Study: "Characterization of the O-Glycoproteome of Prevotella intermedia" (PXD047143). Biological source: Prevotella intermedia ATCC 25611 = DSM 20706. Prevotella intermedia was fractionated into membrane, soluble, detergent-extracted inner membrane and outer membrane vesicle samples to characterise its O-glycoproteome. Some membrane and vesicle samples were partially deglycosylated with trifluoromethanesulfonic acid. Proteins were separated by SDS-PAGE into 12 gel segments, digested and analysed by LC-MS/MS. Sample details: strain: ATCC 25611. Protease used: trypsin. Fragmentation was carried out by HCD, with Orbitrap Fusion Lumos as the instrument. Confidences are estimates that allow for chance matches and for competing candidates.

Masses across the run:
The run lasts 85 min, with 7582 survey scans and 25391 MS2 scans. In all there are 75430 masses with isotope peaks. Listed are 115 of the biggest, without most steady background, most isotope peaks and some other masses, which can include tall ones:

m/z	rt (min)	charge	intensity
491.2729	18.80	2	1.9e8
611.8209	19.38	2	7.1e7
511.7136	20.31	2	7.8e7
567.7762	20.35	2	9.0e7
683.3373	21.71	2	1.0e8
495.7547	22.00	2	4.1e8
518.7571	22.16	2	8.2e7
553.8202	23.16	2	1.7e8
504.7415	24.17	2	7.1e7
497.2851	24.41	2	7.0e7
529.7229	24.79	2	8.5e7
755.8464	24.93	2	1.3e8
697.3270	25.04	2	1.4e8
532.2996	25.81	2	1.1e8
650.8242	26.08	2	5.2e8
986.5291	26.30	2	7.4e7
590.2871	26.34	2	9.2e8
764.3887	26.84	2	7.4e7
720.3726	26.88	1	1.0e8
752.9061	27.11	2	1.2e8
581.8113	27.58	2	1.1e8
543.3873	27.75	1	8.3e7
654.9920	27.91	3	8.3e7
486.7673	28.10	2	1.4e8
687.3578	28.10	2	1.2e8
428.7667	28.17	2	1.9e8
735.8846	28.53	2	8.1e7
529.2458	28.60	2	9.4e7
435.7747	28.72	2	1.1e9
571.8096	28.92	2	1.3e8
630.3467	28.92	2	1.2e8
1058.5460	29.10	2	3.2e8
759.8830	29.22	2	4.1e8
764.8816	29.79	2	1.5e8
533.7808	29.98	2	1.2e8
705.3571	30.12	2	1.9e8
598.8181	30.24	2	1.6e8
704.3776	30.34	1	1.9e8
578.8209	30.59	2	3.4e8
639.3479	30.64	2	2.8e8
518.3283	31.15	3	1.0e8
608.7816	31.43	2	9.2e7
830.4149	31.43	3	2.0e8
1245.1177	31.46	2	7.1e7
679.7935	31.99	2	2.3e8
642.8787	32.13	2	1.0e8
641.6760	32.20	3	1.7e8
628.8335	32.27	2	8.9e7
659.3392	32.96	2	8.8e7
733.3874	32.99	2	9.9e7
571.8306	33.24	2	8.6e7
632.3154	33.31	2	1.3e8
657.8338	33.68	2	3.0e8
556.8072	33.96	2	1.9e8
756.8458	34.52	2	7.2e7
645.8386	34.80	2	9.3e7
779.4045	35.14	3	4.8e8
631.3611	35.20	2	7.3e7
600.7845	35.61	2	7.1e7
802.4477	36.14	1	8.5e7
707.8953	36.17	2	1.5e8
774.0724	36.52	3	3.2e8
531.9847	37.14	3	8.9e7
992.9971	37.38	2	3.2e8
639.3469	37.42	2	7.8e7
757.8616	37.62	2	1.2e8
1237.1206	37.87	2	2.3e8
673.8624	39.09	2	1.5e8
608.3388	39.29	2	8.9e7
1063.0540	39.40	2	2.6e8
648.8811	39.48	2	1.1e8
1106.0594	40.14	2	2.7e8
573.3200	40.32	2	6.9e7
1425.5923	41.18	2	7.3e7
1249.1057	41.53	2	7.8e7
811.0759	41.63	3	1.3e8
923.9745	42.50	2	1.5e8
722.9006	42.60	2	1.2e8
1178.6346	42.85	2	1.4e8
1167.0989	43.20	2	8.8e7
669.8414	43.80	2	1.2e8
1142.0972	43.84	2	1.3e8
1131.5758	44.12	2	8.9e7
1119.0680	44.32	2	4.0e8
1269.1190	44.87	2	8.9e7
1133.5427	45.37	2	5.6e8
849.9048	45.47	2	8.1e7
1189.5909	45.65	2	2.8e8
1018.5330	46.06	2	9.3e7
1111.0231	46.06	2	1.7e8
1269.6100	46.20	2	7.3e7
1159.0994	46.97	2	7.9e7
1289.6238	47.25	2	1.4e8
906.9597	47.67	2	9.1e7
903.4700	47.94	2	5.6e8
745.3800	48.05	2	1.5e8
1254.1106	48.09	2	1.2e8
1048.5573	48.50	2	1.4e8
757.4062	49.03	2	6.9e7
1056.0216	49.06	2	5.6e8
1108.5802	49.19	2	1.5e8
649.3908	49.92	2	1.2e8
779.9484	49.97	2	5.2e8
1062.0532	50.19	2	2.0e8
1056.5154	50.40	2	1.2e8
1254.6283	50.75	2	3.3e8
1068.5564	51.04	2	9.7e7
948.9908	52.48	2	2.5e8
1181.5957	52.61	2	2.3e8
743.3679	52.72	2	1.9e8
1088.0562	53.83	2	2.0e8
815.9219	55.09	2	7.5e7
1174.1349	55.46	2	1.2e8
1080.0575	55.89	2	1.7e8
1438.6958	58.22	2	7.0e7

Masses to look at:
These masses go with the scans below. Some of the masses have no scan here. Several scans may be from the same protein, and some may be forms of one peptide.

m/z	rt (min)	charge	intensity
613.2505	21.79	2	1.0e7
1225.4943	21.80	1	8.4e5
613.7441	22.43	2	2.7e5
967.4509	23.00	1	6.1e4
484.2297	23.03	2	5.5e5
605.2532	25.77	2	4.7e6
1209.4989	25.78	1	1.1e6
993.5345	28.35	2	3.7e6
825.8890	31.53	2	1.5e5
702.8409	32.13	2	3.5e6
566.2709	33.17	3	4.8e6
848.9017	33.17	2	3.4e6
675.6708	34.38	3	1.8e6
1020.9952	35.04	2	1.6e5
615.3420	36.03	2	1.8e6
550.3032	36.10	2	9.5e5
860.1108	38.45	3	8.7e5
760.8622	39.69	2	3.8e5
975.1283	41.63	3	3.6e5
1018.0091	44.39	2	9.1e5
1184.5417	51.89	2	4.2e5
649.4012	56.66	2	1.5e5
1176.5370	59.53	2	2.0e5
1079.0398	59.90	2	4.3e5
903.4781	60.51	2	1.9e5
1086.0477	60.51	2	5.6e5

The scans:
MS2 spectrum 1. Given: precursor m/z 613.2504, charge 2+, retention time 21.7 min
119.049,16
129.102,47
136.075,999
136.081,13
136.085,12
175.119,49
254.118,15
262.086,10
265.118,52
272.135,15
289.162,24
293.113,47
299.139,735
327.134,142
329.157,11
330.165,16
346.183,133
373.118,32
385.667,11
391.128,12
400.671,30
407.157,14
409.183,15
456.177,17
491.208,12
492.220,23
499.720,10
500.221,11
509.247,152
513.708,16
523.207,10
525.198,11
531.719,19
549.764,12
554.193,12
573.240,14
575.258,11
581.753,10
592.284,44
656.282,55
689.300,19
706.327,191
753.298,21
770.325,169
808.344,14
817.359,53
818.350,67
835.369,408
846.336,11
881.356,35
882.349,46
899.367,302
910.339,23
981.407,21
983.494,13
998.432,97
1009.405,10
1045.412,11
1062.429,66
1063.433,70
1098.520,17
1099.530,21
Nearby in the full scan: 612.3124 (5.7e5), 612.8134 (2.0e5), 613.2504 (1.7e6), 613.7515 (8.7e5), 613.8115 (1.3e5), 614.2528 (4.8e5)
Fragment matches: y1 (175.119); y2 (289.162); y3 (346.183); y4 (509.247); y5 (656.282); y6 (770.325); y6^2+ (385.667); y7 (899.367); y8 (1062.429); y8^2+ (531.719); b2 (327.134); b3 (456.177); y2-NH3 (272.135); y3-NH3 (329.157); y4-NH3 (492.220); y5-CH4SO (592.284); y6-CH4SO (706.327); y6-NH3 (753.298); y7-CH4SO (835.369); y7-H2O (881.356); y7-NH3 (882.349); y8-CH4SO (998.432); y8-NH3 (1045.412); y8-CH4SO^2+ (499.720); y8-NH3^2+ (523.207); a2 (299.139); internal NM(ox) (262.086); internal YE-CO (265.118); internal YE (293.113); internal ENM(ox)-H2O (373.118); internal ENM(ox) (391.128); internal YEN (407.157); internal YENM(ox) (554.193); immonium Y (136.075); y8-CH4SO^2+ 13C (500.221); y8 13C (1063.433)
Sequences that fit: {"YYENM(ox)YGNR": "near certain, 99%"}
Protein: dTDP-glucose 4,6-dehydratase (rfbB, A0A2G8IC57)

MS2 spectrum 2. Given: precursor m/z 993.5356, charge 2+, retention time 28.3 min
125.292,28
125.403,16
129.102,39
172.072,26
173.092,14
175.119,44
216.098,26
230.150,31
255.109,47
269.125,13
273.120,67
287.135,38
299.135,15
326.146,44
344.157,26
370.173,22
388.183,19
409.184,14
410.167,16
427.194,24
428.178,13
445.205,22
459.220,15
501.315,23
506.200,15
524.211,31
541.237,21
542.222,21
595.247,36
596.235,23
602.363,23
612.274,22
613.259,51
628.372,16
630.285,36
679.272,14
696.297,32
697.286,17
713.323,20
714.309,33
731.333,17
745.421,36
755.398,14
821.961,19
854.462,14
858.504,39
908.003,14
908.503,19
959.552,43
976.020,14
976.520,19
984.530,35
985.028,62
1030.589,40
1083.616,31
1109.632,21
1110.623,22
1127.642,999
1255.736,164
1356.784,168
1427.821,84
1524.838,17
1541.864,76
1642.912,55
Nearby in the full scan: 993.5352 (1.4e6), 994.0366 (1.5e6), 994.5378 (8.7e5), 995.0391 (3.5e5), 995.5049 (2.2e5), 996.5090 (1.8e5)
Fragment matches: none made
Sequences that fit: none found

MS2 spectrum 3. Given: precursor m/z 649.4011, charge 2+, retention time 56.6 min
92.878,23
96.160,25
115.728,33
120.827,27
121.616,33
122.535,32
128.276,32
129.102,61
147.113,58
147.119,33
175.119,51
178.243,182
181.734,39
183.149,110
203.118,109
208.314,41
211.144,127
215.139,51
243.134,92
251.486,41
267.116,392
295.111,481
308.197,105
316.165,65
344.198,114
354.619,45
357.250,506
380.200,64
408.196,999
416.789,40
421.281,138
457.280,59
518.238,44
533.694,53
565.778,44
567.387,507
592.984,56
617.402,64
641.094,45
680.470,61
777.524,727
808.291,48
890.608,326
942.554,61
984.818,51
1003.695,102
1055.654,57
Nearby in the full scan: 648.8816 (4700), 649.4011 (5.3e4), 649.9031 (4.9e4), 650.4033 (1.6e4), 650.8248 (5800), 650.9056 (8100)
Fragment matches: y1 (147.113); y3 (357.250); y5 (567.387); y6 (680.470); y7 (777.524); y8 (890.608); y9 (1003.695); b2 (295.111); b3 (408.196); y1-H2O (129.102); b3-CH4SO (344.198); b4-CH4SO (457.280); a2 (267.116); a3 (380.200); p-CH4SO^2+ (617.402); internal IP-CO (183.149); internal IP (211.144); internal PIP (308.197); internal IPIP (421.281)
Sequences that fit: {"M(ox)FIIPIPIPLK": "near certain, 99%"}
Protein: Rhomboid family intramembrane serine protease (CTI18_02245, A0A2G8I9S2)

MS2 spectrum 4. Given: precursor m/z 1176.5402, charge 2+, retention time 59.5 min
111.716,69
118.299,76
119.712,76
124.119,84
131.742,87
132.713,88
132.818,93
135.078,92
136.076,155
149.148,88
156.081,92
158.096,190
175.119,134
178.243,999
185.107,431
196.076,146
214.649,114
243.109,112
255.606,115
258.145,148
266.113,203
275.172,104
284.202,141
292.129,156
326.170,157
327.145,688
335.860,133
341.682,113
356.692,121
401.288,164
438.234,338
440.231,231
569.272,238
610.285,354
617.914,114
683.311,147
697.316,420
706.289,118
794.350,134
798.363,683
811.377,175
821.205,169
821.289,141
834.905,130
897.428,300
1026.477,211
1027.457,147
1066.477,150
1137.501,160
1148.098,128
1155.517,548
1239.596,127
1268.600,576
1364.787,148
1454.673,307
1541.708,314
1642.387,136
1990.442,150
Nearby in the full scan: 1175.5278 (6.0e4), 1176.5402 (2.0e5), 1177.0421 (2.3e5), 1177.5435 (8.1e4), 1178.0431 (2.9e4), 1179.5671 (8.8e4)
Fragment matches: y2 (275.172); y3 (438.234); y5 (610.285); y6 (697.316); y7 (798.363); y8 (897.428); y9 (1026.477); y10 (1155.517); y11 (1268.600); y12 (1454.673); y13 (1541.708); b2 (327.145); b3 (440.231); b4 (569.272); b5 (683.311); b6 (811.377); y2-NH3 (258.145); y10-H2O (1137.501); b6-NH3 (794.350); b8-H2O (1066.477); a1 (185.107); internal NQ (243.109); internal YQ (292.129); immonium Y (136.076)
Sequences that fit: {"(+26)-WNLENQSWIEEVTSGDYQK": "very likely, 90%"}
Protein: dTDP-glucose 4,6-dehydratase (rfbB, A0A2G8IC57)

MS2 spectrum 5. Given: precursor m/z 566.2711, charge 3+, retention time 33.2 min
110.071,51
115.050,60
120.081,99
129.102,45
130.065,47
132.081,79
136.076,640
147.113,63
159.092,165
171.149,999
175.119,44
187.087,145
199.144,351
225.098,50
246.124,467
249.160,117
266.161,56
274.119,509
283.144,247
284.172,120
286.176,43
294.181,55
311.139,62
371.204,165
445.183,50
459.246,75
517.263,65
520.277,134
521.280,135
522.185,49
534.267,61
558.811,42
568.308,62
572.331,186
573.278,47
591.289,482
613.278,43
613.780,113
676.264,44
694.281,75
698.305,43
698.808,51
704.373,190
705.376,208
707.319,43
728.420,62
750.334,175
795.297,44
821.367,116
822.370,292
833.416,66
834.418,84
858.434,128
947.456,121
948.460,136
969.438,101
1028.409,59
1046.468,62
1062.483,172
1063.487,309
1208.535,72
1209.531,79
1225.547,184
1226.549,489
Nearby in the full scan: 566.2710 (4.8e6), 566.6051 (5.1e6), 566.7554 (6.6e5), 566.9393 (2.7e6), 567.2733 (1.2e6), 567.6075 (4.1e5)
Fragment matches: y1 (147.113); y2 (284.172); y3 (371.204); y4 (534.267); y5 (591.289); y6 (704.373); y7 (833.416); y8 (947.456); y9 (1062.483); y10 (1225.547); y10^2+ (613.278); b2 (199.144); b3 (286.176); y1-H2O (129.102); y2-H2O (266.161); y5-H2O (573.278); a2 (171.149); internal SH (225.098); internal SW-CO (246.124); internal SW (274.119); internal GYSH (445.183); internal YDNE (522.185); immonium H (110.071); immonium Y (136.076); immonium W (159.092); y8 13C (948.460)
Sequences that fit: {"VVSWYDNEIGYSHK": "near certain, 99%"}
Protein: Glyceraldehyde-3-phosphate dehydrogenase (gap, A0A0S3UIF6)

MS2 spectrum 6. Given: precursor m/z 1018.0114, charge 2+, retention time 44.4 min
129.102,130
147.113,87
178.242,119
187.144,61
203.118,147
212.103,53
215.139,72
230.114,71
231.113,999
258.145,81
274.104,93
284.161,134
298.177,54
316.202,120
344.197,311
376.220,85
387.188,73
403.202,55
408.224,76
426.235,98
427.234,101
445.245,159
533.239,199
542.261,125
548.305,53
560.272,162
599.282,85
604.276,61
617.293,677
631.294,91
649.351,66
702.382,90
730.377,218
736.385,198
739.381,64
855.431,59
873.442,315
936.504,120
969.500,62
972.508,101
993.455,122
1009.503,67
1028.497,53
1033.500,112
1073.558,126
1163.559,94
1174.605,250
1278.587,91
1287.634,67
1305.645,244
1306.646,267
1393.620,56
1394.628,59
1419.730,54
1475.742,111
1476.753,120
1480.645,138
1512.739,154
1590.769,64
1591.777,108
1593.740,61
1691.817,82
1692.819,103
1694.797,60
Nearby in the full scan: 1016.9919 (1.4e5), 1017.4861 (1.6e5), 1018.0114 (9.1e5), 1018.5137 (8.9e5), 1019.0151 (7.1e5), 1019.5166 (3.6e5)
Fragment matches: y1 (147.113); y3 (376.220); y5 (548.305); y6 (649.351); y7 (736.385); y8 (873.442); y9 (972.508); y10 (1073.558); y11 (1174.605); y12 (1305.645); y14 (1475.742); y15 (1590.769); y16 (1691.817); b2 (231.113); b3 (344.197); b4 (445.245); b5 (560.272); b6 (617.293); b7 (730.377); y1-H2O (129.102); y2-NH3 (258.145); y8-H2O (855.431); y12-H2O (1287.634); b4-H2O (427.234); b5-H2O (542.261); b6-H2O (599.282); a2 (203.118); a3 (316.202); a7 (702.382); p-NH3^2+ (1009.503); internal IT-CO (187.144); internal TQ-H2O (212.103); internal IT (215.139); internal TQ (230.114); internal TDG (274.104); internal GITD (387.188); internal GLMT (403.202); y12 13C (1306.646); y14 13C (1476.753); y15 13C (1591.777); y16 13C (1692.819)
Sequences that fit: {"(+26)-FGITDGLMTTVHSTTATQK": "very likely, 90%"}
Protein: Glyceraldehyde-3-phosphate dehydrogenase (gap, A0A0S3UIF6)

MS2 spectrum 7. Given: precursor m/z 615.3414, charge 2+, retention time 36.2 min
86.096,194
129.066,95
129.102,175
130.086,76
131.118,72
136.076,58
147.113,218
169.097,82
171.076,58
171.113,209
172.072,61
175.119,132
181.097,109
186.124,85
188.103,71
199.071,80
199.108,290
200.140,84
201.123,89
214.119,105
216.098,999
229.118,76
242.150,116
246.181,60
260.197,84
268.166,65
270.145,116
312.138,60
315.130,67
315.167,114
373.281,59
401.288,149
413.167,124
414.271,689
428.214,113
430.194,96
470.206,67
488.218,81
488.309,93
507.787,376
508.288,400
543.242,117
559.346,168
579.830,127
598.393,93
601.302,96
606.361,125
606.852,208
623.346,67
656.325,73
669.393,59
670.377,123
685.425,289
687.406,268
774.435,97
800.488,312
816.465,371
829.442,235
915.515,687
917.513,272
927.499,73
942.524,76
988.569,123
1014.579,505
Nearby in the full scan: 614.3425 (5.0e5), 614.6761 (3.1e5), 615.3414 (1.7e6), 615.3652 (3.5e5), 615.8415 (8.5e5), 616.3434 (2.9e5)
Fragment matches: y1 (147.113); y2 (260.197); y3 (373.281); y4 (488.309); y5 (559.346); y6 (687.406); y7 (800.488); y8 (915.515); y9 (1014.579); b2 (216.098); b3 (315.167); b4 (430.194); y1-H2O (129.102); y1-NH3 (130.086); y6-H2O (669.393); y6-NH3 (670.377); b2-NH3 (199.071); b4-NH3 (413.167); a2 (188.103); internal NV-CO (186.124); internal DI-CO (201.123); internal NV (214.119); internal DI (229.118); internal IQ (242.150); internal QAD (315.130); internal DIQA (428.214); immonium L/I (86.096)
Sequences that fit: {"TNVDIQADIIK": "near certain, 99%"}
Protein: Uncharacterized protein (CTM46_07625, A0A2D3LL82)

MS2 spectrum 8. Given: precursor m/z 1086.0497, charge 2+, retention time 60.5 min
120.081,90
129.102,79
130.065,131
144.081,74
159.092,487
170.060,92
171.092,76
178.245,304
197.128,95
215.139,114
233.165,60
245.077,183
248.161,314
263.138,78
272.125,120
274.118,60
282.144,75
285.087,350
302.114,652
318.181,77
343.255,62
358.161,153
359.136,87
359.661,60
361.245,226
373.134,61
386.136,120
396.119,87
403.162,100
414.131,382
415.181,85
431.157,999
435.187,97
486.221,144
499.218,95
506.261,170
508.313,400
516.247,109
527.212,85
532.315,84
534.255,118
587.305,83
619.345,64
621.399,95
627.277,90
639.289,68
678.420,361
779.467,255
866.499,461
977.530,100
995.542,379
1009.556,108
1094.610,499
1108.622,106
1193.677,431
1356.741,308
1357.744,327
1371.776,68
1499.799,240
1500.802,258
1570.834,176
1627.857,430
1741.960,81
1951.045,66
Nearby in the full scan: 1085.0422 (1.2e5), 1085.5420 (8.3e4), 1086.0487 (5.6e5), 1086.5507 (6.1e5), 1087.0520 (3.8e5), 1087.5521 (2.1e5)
Fragment matches: y2 (248.161); y3 (361.245); y4 (508.313); y5 (621.399); y6 (678.420); y7 (779.467); y8 (866.499); y9 (995.542); y10 (1094.610); y11 (1193.677); y12 (1356.741); y13 (1499.799); y14 (1570.834); y15 (1627.857); b2 (302.114); b3 (431.157); y1-H2O (129.102); y9-H2O (977.530); a2 (274.118); a3 (403.162); internal LT-H2O (197.128); internal LT (215.139); internal DE (245.077); internal YV (263.138); internal GAE(me) (272.125); internal GLF (318.181); internal DEI (358.161); internal DEIG (415.181); internal GAE(me)Y (435.187); immonium F (120.081); immonium W (159.092); y12 13C (1357.744); y13 13C (1500.802)
Sequences that fit: {"WDEIGAE(me)YVVESTGLFLTK": "very likely, 90%"}
Protein: Glyceraldehyde-3-phosphate dehydrogenase (gap, A0A0S3UIF6)

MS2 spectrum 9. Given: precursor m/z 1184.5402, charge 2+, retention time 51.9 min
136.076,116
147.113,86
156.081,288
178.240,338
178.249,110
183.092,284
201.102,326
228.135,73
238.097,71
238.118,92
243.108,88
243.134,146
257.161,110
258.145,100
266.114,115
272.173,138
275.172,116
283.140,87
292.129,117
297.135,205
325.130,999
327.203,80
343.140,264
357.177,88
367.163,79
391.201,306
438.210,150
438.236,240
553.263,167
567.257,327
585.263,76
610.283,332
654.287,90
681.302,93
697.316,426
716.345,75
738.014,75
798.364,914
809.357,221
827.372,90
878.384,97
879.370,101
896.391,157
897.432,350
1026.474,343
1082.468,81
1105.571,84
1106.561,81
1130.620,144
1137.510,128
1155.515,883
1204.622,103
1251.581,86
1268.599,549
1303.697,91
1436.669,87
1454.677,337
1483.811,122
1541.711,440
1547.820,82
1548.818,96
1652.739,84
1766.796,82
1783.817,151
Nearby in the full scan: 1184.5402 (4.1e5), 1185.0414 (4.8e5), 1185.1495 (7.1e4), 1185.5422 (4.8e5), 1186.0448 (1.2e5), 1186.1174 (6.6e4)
Against scan 4, this peptide measures about 16.00 Da heavier. The peaks in common include scan 4's y6, y7, y8, y9, y10, y11, y12 and y13. Moved by the same mass: that scan's b2 to 343.140, b4 to 585.263, b6 to 827.372.
Fragment matches: y1 (147.113); y2 (275.172); y3 (438.236); y4 (553.263); y5 (610.283); y6 (697.316); y7 (798.364); y8 (897.432); y9 (1026.474); y10 (1155.515); y11 (1268.599); y12 (1454.677); y13 (1541.711); y15 (1783.817); b2 (343.140); b4 (585.263); b6 (827.372); y2-H2O (257.161); y2-NH3 (258.145); y10-H2O (1137.510); y11-NH3 (1251.581); y12-H2O (1436.669); y14-NH3 (1652.739); y15-NH3 (1766.796); b2-H2O (325.130); b3-H2O (438.210); b4-H2O (567.257); b5-H2O (681.302); b6-H2O (809.357); b7-H2O (896.391); b8-H2O (1082.468); a1 (201.102); internal NL (228.135); internal NQ (243.108); internal LE (243.134); internal YQ (292.129); internal NLE (357.177); immonium Y (136.076)
Sequences that fit: {"(ac)-WNLENQSWIEEVTSGDYQK": "very likely, 85%"}
Protein: dTDP-glucose 4,6-dehydratase (rfbB, A0A2G8IC57)

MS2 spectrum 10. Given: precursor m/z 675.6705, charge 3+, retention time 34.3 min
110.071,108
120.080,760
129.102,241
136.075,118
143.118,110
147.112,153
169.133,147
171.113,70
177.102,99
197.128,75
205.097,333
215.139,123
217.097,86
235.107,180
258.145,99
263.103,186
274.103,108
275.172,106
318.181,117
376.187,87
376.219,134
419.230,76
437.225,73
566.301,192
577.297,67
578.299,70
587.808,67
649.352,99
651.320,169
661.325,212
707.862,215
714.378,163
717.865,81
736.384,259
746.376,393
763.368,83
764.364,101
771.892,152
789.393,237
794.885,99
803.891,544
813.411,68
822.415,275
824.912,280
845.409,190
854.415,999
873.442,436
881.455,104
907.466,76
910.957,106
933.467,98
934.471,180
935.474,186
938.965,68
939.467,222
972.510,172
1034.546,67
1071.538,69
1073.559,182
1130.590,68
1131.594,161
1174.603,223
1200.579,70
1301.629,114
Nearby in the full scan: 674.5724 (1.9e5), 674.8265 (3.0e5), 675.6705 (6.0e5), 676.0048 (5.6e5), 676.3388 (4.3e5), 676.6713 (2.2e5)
Against scan 6, this peptide measures about 10.02 Da lighter. Shared peaks include scan 6's y1, y3, y6, y7, y8, y9, y10 and y11.
Fragment matches: y1 (147.112); y2 (275.172); y3 (376.219); y6 (649.352); y7 (736.384); y8 (873.442); y8^2+ (437.225); y9 (972.510); y10 (1073.559); y11 (1174.603); y11^2+ (587.808); y12^2+ (661.325); y13^2+ (717.865); y14^2+ (746.376); y15^2+ (803.891); y16^2+ (854.415); y17^2+ (910.957); y18^2+ (939.467); b2 (205.097); b3 (318.181); b4 (419.230); y1-H2O (129.102); y2-NH3 (258.145); y14-CH4SO^2+ (714.378); y15-CH4SO^2+ (771.892); y15-H2O^2+ (794.885); y16-CH4SO^2+ (822.415); y16-H2O^2+ (845.409); y18-CH4SO^2+ (907.466); a2 (177.102); internal GI-CO (143.118); internal GI (171.113); internal IT-H2O (197.128); internal IT (215.139); internal TDG (274.103); immonium H (110.071); immonium F (120.080)
Sequences that fit: {"FGITDGLM(ox)TTVHSTTATQK": "near certain, 99%"}
Protein: Glyceraldehyde-3-phosphate dehydrogenase (gap, A0A0S3UIF6)

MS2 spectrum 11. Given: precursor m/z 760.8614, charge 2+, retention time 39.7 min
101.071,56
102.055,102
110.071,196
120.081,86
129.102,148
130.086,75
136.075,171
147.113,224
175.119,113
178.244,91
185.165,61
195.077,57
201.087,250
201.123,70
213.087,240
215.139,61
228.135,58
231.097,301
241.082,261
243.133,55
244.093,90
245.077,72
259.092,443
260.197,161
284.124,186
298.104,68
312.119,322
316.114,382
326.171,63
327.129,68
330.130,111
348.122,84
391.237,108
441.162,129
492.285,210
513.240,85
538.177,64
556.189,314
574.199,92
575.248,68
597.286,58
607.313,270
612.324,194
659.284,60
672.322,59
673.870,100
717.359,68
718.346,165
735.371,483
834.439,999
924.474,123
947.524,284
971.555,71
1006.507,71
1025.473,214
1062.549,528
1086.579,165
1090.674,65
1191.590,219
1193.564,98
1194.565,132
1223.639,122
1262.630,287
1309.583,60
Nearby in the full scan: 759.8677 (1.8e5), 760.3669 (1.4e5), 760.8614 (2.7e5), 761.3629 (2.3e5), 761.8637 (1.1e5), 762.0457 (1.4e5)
Fragment matches: y1 (147.113); y2 (260.197); y3 (391.237); y4 (492.285); y5 (607.313); y6 (735.371); y7 (834.439); y8 (947.524); y9 (1062.549); y10 (1191.590); y11 (1262.630); b2 (259.092); b3 (330.130); b5 (574.199); y1-H2O (129.102); y1-NH3 (130.086); y6-H2O (717.359); y6-NH3 (718.346); b2-H2O (241.082); b3-H2O (312.119); b4-H2O (441.162); b5-H2O (556.189); a1 (102.055); a2 (231.097); internal EA (201.087); internal VQ (228.135); internal QD (244.093); internal ED (245.077); internal AED-H2O (298.104); internal AED (316.114); internal DTM (348.122); immonium Q (101.071)
Sequences that fit: {"EEAEDIVQDTMIK": "near certain, 99%"}
Protein: RNA polymerase ECF-type sigma factor (CLI71_01910, A0A1P8JID1)

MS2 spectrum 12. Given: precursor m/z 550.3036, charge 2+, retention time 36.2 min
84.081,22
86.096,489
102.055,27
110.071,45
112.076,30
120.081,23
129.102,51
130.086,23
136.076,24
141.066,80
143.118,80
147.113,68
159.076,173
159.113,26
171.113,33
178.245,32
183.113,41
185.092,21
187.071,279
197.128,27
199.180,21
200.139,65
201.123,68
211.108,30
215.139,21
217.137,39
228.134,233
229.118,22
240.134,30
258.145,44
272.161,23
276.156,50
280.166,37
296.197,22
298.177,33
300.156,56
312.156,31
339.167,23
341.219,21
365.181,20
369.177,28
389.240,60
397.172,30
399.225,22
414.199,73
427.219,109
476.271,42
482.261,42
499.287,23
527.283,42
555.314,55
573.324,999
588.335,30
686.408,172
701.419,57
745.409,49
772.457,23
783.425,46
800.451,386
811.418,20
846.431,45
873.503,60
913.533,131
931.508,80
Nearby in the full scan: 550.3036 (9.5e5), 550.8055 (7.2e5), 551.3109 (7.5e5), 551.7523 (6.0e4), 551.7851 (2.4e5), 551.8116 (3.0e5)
Fragment matches: y1 (147.113); y2 (276.156); y3 (389.240); y4 (476.271); y5 (573.324); y6 (686.408); y7 (800.451); y8 (913.533); b2 (187.071); b3 (300.156); b4 (414.199); b5 (527.283); y1-H2O (129.102); y1-NH3 (130.086); y2-H2O (258.145); y5-H2O (555.314); y7-NH3 (783.425); b4-NH3 (397.172); a2 (159.076); a3 (272.161); a5 (499.287); internal SL-H2O (183.113); internal PS (185.092); internal IN-CO (200.139); internal SL (201.123); internal IN (228.134); internal IPS-H2O (280.166); internal IPS (298.177); internal INI (341.219); internal PSLE (427.219); immonium K-NH3 (84.081); immonium L/I (86.096); immonium E (102.055)
Sequences that fit: {"GEINIPSLEK": "near certain, 99%"}
Protein: Crp/Fnr family transcriptional regulator (CTM62_02415, A0A2D3L551)

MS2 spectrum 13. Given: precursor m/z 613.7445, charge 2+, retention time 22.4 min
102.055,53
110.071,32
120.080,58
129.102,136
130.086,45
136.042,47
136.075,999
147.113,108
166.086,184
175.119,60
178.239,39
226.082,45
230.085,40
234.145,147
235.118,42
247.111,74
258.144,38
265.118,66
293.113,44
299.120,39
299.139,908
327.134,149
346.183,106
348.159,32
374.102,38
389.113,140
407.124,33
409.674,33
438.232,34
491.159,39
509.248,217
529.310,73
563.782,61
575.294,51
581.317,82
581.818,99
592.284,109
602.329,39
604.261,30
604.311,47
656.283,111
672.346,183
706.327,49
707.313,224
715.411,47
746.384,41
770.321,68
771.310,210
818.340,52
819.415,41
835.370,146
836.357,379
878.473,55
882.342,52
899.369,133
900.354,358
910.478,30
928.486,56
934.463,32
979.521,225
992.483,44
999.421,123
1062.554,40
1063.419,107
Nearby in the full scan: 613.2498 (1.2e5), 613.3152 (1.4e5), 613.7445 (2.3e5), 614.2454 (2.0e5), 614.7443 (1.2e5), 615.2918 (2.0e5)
Compared with scan 1, this peptide measures about 0.99 Da heavier. The peaks in common include scan 1's b2, y1, y3, y4 and y5. Shifted by that mass: that scan's y6 to 771.310, y7 to 900.354, y8 to 1063.419.
Fragment matches: y1 (175.119); y3 (346.183); y4 (509.248); y5 (656.283); y6 (771.310); y7 (900.354); y8 (1063.419); b2 (327.134); y5-CH4SO (592.284); y6-CH4SO (707.313); y7-CH4SO (836.357); y7-H2O (882.342); y8-CH4SO (999.421); a2 (299.139); internal YE-CO (265.118); internal YE (293.113); immonium E (102.055); immonium Y (136.075)
Sequences that fit: {"YYEN(deam)M(ox)YGNR": "near certain, 99%"}
Protein: dTDP-glucose 4,6-dehydratase (rfbB, A0A2G8IC57)

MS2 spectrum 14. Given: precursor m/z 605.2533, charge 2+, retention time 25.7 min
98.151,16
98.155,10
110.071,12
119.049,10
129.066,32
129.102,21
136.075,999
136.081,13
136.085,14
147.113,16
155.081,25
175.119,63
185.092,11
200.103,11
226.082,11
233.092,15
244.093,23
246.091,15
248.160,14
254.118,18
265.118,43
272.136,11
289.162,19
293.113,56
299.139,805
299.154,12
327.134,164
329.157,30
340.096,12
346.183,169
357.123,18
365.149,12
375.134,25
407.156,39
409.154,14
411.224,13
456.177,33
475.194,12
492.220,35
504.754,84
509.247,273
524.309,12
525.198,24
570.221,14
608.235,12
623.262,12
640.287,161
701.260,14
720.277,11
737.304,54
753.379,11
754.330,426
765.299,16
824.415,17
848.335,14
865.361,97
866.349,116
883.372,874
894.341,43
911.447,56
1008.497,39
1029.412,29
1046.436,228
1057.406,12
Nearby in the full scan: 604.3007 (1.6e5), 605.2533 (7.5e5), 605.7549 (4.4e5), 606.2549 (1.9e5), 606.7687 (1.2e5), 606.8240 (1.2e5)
Compared with scan 1, this peptide measures about 15.99 Da lighter. Shared peaks include scan 1's b2, b3, y1, y2, y3 and y4. Moved by the same mass: that scan's y5 to 640.287, y6 to 754.330, y7 to 883.372, y8 to 1046.436.
Fragment matches: y1 (175.119); y2 (289.162); y3 (346.183); y4 (509.247); y5 (640.287); y6 (754.330); y7 (883.372); y8 (1046.436); b2 (327.134); b3 (456.177); b4 (570.221); b5 (701.260); y2-NH3 (272.136); y3-NH3 (329.157); y4-NH3 (492.220); y5-NH3 (623.262); y6-NH3 (737.304); y7-H2O (865.361); y7-NH3 (866.349); y8-NH3 (1029.412); a2 (299.139); internal EN-H2O (226.082); internal EN (244.093); internal NM (246.091); internal YE-CO (265.118); internal YE (293.113); internal ENM-H2O (357.123); internal ENM (375.134); internal YEN (407.156); internal NMY (409.154); immonium Y (136.075)
Sequences that fit: {"YYENMYGNR": "near certain, 99%"}
Protein: dTDP-glucose 4,6-dehydratase (rfbB, A0A2G8IC57)

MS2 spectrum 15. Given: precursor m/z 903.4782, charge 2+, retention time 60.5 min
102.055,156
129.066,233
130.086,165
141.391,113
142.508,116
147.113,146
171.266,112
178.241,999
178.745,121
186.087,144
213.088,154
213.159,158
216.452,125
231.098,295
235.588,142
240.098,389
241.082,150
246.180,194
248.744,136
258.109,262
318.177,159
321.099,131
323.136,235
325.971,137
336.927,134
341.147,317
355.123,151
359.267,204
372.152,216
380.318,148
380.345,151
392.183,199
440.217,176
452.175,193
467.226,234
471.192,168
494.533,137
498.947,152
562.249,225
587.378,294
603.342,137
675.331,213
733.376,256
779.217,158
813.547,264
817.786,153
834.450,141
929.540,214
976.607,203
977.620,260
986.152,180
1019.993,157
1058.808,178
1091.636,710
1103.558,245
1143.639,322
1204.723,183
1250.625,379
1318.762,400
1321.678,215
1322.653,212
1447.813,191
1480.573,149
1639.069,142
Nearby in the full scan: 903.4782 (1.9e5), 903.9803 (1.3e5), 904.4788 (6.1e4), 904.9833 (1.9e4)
Fragment matches: y1 (147.113); y2 (246.180); y3 (359.267); y5 (587.378); y7 (813.547); y8 (976.607); y9 (1091.636); y10 (1204.723); y11 (1318.762); y12 (1447.813); b2 (258.109); y1-NH3 (130.086); b2-H2O (240.098); b2-NH3 (241.082); b3-H2O (341.147); a1 (102.055); internal IDY (392.183)
Sequences that fit: {"EQTENIDYLLDLIVK": "near certain, 99%"}
Protein: Large ribosomal subunit assembly factor BipA (typA, A0A2M8TMP7)

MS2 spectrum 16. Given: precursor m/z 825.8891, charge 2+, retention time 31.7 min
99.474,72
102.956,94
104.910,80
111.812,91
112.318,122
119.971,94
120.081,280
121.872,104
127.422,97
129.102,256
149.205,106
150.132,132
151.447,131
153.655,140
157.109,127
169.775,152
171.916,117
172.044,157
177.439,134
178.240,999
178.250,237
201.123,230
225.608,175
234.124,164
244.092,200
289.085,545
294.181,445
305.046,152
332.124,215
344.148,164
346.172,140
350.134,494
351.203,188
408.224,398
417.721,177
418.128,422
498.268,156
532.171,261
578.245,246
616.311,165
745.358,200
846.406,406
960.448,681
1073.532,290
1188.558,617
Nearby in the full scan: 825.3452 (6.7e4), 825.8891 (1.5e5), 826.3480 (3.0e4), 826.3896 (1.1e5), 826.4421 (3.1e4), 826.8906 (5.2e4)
Fragment matches: y5 (616.311); y6 (745.358); y7 (846.406); y8 (960.448); y9 (1073.532); y10 (1188.558); b3 (350.134); b5 (578.245); y1-H2O (157.109); b3-H2O (332.124); immonium F (120.081)
Sequences that fit: {"FSDIDLNTEQGQQR": "near certain, 99%"}
Protein: a variant or close relative of Uncharacterized protein (CTM46_07625, A0A2D3LL82)

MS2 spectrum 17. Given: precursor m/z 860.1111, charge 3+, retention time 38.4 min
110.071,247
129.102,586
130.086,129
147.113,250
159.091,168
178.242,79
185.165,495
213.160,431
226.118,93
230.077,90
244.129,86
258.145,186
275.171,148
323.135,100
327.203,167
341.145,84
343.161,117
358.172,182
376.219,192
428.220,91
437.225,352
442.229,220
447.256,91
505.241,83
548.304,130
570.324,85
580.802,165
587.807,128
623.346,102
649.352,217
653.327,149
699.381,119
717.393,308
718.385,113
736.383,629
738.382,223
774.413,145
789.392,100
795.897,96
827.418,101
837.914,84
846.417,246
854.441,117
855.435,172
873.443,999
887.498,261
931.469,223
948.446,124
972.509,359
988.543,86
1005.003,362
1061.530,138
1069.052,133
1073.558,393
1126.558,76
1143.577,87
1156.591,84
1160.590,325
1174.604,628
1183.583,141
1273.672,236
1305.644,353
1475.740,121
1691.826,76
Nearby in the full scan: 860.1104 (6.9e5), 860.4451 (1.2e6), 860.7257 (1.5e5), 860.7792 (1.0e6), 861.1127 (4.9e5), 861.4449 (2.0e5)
Compared with scan 6, this peptide measures about 543.30 Da heavier. Recurring here: that scan's y7, y8, y9, y10, y11, y12, y14 and y16. Moved by the same mass: that scan's b2 to 774.413 (b7 here), b3 to 887.498 (b8 here), b4 to 988.543 (b9 here), b6 to 1160.590 (b11 here), b7 to 1273.672 (b12 here).
Fragment matches: y1 (147.113); y2 (275.171); y3 (376.219); y4 (447.256); y5 (548.304); y6 (649.352); y7 (736.383); y8 (873.443); y8^2+ (437.225); y9 (972.509); y10 (1073.558); y11 (1174.604); y11^2+ (587.807); y12 (1305.644); y12^2+ (653.327); y14 (1475.740); y14^2+ (738.382); y15^2+ (795.897); y16 (1691.826); y16^2+ (846.417); y18^2+ (931.469); y19^2+ (1005.003); y20^2+ (1069.052); y21^2+ (1126.558); y22^2+ (1183.583); y22^3+ (789.392); b2 (213.160); b3 (327.203); b4 (442.229); b5 (570.324); b6 (717.393); b7 (774.413); b8 (887.498); b9 (988.543); b11 (1160.590); b11^2+ (580.802); b12 (1273.672); y1-H2O (129.102); y1-NH3 (130.086); y2-NH3 (258.145); y8-H2O (855.435); y8-H2O^2+ (428.220); y11-H2O (1156.591); b6-H2O (699.381); b11-NH3 (1143.577); a2 (185.165); p-NH3^3+ (854.441); internal ND (230.077); internal DK (244.129); internal LND (343.161); internal NDK (358.172); internal NDKF (505.241); immonium H (110.071)
Sequences that fit: {"VLNDKFGITDGLMTTVHSTTATQK": "near certain, 99%"}
Protein: Glyceraldehyde-3-phosphate dehydrogenase (gap, A0A0S3UIF6)

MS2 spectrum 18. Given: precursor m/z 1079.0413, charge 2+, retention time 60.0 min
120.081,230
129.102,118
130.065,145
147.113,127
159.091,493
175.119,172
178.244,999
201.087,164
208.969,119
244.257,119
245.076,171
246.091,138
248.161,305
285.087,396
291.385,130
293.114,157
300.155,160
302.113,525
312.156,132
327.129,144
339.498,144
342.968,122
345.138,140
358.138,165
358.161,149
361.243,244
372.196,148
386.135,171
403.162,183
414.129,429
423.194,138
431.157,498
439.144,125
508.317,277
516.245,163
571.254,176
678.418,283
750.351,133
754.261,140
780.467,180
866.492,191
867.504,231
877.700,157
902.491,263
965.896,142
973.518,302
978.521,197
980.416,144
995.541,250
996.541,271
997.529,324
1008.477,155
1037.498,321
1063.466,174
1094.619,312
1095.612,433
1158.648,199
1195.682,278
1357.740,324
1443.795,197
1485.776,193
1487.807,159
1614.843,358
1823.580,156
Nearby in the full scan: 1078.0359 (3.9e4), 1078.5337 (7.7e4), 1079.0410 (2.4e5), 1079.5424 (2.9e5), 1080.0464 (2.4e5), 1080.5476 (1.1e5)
Against scan 8, this peptide measures about 14.02 Da lighter. The peaks in common include that scan's b3, y2, y3, y4, y6, y8, y9 and y10. Moved by the same mass: scan 8's y13 to 1485.776.
Fragment matches: y1 (147.113); y2 (248.161); y3 (361.243); y4 (508.317); y6 (678.418); y8 (866.492); y9 (995.541); y10 (1094.619); y13 (1485.776); b2 (302.113); b3 (431.157); b9 (1063.466); y1-H2O (129.102); y9-NH3 (978.521); a3 (403.162); internal EIG (300.155); internal DEI (358.161); immonium F (120.081); immonium W (159.091); y9 13C (996.541)
Sequences that fit: {"WDEIGAEYVVESTGLFLTK": "near certain, 99%"}
Protein: Glyceraldehyde-3-phosphate dehydrogenase (gap, A0A0S3UIF6)

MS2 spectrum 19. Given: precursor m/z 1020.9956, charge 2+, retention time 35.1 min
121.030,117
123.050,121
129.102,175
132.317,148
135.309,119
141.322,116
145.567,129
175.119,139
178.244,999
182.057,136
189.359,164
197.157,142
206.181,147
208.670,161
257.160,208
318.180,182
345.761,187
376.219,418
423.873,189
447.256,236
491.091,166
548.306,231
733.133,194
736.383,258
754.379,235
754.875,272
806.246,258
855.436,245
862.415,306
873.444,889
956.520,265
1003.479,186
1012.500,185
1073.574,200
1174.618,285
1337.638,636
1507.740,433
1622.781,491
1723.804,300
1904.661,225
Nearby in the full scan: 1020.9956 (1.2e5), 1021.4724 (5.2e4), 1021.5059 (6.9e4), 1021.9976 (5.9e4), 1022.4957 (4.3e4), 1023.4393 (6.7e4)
Against scan 6, the neutral mass is about 5.97 Da heavier. The peaks in common include that scan's y3, y5, y7, y8, y10 and y11.
Fragment matches: y3 (376.219); y4 (447.256); y5 (548.306); y7 (736.383); y8 (873.444); y10 (1073.574); y11 (1174.618); y12 (1337.638); y14 (1507.740); y14^2+ (754.379); y15 (1622.781); y16 (1723.804); y16^2+ (862.415); b3 (318.180); y1-H2O (129.102); y2-H2O (257.160); y8-H2O (855.436); p-NH3^2+ (1012.500); y14^2+ 13C (754.875)
Sequences that fit: {"FGITDGLM(diox)TTVHSTTATQK": "very likely, 90%"}
Protein: Glyceraldehyde-3-phosphate dehydrogenase (gap, A0A0S3UIF6)

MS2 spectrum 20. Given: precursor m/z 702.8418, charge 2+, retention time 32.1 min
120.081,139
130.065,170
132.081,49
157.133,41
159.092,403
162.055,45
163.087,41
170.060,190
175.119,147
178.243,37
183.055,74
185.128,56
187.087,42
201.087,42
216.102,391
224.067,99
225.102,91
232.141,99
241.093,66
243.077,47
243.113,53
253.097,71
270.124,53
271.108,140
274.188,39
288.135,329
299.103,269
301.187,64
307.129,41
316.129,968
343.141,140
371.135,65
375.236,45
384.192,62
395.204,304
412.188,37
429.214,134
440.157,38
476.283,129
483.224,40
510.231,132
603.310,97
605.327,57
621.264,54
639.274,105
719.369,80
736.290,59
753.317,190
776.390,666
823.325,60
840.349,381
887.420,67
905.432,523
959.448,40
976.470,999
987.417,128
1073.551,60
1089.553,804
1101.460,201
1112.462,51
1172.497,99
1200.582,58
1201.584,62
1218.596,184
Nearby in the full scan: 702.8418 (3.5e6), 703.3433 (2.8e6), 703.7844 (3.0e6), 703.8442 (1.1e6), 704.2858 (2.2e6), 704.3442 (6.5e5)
Fragment matches: y1 (175.119); y2 (274.188); y3 (375.236); y4 (476.283); y5 (605.327); y6 (719.369); y7 (776.390); y8 (905.432); y9 (976.470); y10 (1089.553); y11 (1218.596); b2 (316.129); b3 (429.214); y8-H2O (887.420); y9-NH3 (959.448); y11-H2O (1200.582); a2 (288.135); internal IA-CO (157.133); internal IA (185.128); internal AE (201.087); immonium W (159.092); y11-H2O 13C (1201.584)
Sequences that fit: {"WEIAEGNETTVR": "near certain, 99%"}
Protein: Uncharacterized protein (CTM46_07625, A0A2D3LL82)

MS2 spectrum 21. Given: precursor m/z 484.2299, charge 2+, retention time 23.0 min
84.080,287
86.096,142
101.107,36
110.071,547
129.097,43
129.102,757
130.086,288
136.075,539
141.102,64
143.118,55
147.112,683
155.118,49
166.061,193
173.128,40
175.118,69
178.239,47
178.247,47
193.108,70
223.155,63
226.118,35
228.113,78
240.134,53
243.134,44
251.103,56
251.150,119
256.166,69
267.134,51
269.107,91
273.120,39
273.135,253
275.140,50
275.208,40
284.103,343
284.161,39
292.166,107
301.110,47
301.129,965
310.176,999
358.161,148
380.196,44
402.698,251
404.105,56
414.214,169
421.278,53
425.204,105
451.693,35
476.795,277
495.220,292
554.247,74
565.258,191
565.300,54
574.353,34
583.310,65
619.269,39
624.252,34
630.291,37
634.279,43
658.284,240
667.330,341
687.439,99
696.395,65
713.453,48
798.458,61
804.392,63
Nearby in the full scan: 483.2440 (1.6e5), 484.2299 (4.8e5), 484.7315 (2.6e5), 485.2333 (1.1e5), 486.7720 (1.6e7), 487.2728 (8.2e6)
Fragment matches: y1 (147.112); y2 (310.176); y3 (425.204); y4 (554.247); y5 (667.330); y6 (804.392); y6^2+ (402.698); b2 (301.129); b3 (414.214); b5 (658.284); y1-H2O (129.102); y1-NH3 (130.086); y2-H2O (292.166); a2 (273.135); a5 (630.291); internal HL-CO (223.155); internal LE (243.134); internal HL (251.150); internal LED (358.161); internal HLE (380.196); internal HLED (495.220); immonium K-NH3 (84.080); immonium L/I (86.096); immonium K (101.107); immonium H (110.071); immonium Y (136.075)
Sequences that fit: {"YHLEDYK": "near certain, 99%"}
Protein: Uncharacterized protein (CTM59_01600, A0A2M8TLP6)

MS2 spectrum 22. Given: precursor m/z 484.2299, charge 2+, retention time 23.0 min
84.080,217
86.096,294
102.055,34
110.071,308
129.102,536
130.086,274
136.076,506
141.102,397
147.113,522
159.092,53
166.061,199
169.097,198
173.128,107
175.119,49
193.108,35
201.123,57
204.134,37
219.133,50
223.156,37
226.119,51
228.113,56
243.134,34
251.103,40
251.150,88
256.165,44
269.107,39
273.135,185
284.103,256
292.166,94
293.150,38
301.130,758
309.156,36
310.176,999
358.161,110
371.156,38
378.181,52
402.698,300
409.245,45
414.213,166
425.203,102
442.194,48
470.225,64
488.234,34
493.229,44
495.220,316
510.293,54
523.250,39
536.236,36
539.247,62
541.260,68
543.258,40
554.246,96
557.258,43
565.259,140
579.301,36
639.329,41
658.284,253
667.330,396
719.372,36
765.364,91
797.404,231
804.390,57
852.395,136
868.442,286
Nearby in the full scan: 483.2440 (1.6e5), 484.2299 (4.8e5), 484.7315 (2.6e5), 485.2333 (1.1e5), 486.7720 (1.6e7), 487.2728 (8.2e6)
The same precursor as scan 21 and at about the same time. Recurring here: that scan's b5, y1, y2, y3, y4, y5, y6 and y6^2+.
Fragment matches: y1 (147.113); y2 (310.176); y3 (425.203); y4 (554.246); y5 (667.330); y6 (804.390); y6^2+ (402.698); b2 (301.130); b3 (414.213); b4 (543.258); b5 (658.284); y1-H2O (129.102); y1-NH3 (130.086); y2-H2O (292.166); y2-NH3 (293.150); y4-H2O (536.236); a2 (273.135); internal HL-CO (223.156); internal LE (243.134); internal HL (251.150); internal LED (358.161); internal HLED (495.220); immonium K-NH3 (84.080); immonium L/I (86.096); immonium E (102.055); immonium H (110.071); immonium Y (136.076)
Sequences that fit: {"YHLEDYK": "near certain, 99%"}
Protein: Uncharacterized protein (CTM59_01600, A0A2M8TLP6)

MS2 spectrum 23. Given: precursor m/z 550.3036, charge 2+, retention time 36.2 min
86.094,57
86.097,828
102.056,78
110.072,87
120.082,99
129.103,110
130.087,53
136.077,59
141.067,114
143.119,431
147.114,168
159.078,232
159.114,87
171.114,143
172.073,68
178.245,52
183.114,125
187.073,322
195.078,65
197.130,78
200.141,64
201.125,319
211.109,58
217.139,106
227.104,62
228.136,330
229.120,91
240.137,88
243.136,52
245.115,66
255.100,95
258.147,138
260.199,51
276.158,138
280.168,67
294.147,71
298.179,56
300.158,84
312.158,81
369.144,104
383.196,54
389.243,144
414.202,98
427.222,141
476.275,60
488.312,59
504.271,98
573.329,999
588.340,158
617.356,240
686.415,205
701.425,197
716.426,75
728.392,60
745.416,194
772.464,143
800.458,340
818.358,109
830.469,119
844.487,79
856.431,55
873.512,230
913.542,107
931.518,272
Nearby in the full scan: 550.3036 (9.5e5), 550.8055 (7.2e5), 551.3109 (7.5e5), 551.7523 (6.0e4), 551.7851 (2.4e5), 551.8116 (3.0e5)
Same precursor as scan 12 and at about the same time. Shared peaks include that scan's y1, y2, y3, y4, y5, y6, y7 and y8.
Fragment matches: y1 (147.114); y2 (276.158); y3 (389.243); y4 (476.275); y5 (573.329); y6 (686.415); y7 (800.458); y8 (913.542); b2 (187.073); b3 (300.158); b4 (414.202); y1-H2O (129.103); y1-NH3 (130.087); y2-H2O (258.147); a2 (159.078); internal SL-H2O (183.114); internal IN-CO (200.141); internal SL (201.125); internal IN (228.136); internal EI (243.136); internal IPS-H2O (280.168); internal IPS (298.179); internal PSLE (427.222); immonium L/I (86.097); immonium E (102.056)
Sequences that fit: {"GEINIPSLEK": "near certain, 99%"}
Protein: Crp/Fnr family transcriptional regulator (CTM62_02415, A0A2D3L551)

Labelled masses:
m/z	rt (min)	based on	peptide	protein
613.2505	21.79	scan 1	YYENM(ox)YGNR	rfbB
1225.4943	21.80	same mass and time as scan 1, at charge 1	YYENM(ox)YGNR	rfbB
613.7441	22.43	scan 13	YYEN(deam)M(ox)YGNR	rfbB
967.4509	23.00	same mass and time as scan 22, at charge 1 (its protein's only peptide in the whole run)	YHLEDYK	Uncharacterized protein (A0A2M8TLP6) (rests on one peptide)
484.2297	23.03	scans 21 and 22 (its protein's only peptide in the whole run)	YHLEDYK	Uncharacterized protein (A0A2M8TLP6) (rests on one peptide)
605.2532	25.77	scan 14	YYENMYGNR	rfbB
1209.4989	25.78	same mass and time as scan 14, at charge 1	YYENMYGNR	rfbB
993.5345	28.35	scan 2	unassigned	-
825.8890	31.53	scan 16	FSDIDLNTEQGQQR	a variant or close relative of Uncharacterized protein (A0A2D3LL82)
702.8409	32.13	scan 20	WEIAEGNETTVR	Uncharacterized protein (A0A2D3LL82)
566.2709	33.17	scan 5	VVSWYDNEIGYSHK	gap
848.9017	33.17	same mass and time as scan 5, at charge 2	VVSWYDNEIGYSHK	gap
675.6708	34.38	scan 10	FGITDGLM(ox)TTVHSTTATQK	gap
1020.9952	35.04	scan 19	FGITDGLM(diox)TTVHSTTATQK	gap
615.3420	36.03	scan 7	TNVDIQADIIK	Uncharacterized protein (A0A2D3LL82)
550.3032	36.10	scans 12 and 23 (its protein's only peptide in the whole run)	GEINIPSLEK	Crp/Fnr family transcriptional regulator (A0A2D3L551) (rests on one peptide)
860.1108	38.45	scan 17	VLNDKFGITDGLMTTVHSTTATQK	gap
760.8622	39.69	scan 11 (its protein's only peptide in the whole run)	EEAEDIVQDTMIK	RNA polymerase ECF-type sigma factor (A0A1P8JID1) (rests on one peptide)
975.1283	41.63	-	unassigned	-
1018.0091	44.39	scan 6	(+26)-FGITDGLMTTVHSTTATQK	gap
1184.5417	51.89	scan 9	(ac)-WNLENQSWIEEVTSGDYQK	rfbB
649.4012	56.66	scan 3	M(ox)FIIPIPIPLK	Rhomboid family intramembrane serine protease (A0A2G8I9S2)
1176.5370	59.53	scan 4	(+26)-WNLENQSWIEEVTSGDYQK	rfbB
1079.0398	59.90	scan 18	WDEIGAEYVVESTGLFLTK	gap
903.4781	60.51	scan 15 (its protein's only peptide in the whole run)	EQTENIDYLLDLIVK	typA (rests on one peptide)
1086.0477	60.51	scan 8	WDEIGAE(me)YVVESTGLFLTK	gap

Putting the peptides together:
- Scans 1, 4, 9, 13 and 14: 2 peptides of dTDP-glucose 4,6-dehydratase (rfbB, A0A2G8IC57). These scans cover residues 355-382 of its 382 residues.
- Scans 5, 6, 8, 10, 17, 18 and 19: 4 peptides of Glyceraldehyde-3-phosphate dehydrogenase (gap, A0A0S3UIF6). These scans cover residues 89-107, 166-189 and 313-326 of its 339 residues.
- Scans 7, 16 and 20: 3 peptides of Uncharacterized protein (CTM46_07625, A0A2D3LL82) or of its close relatives.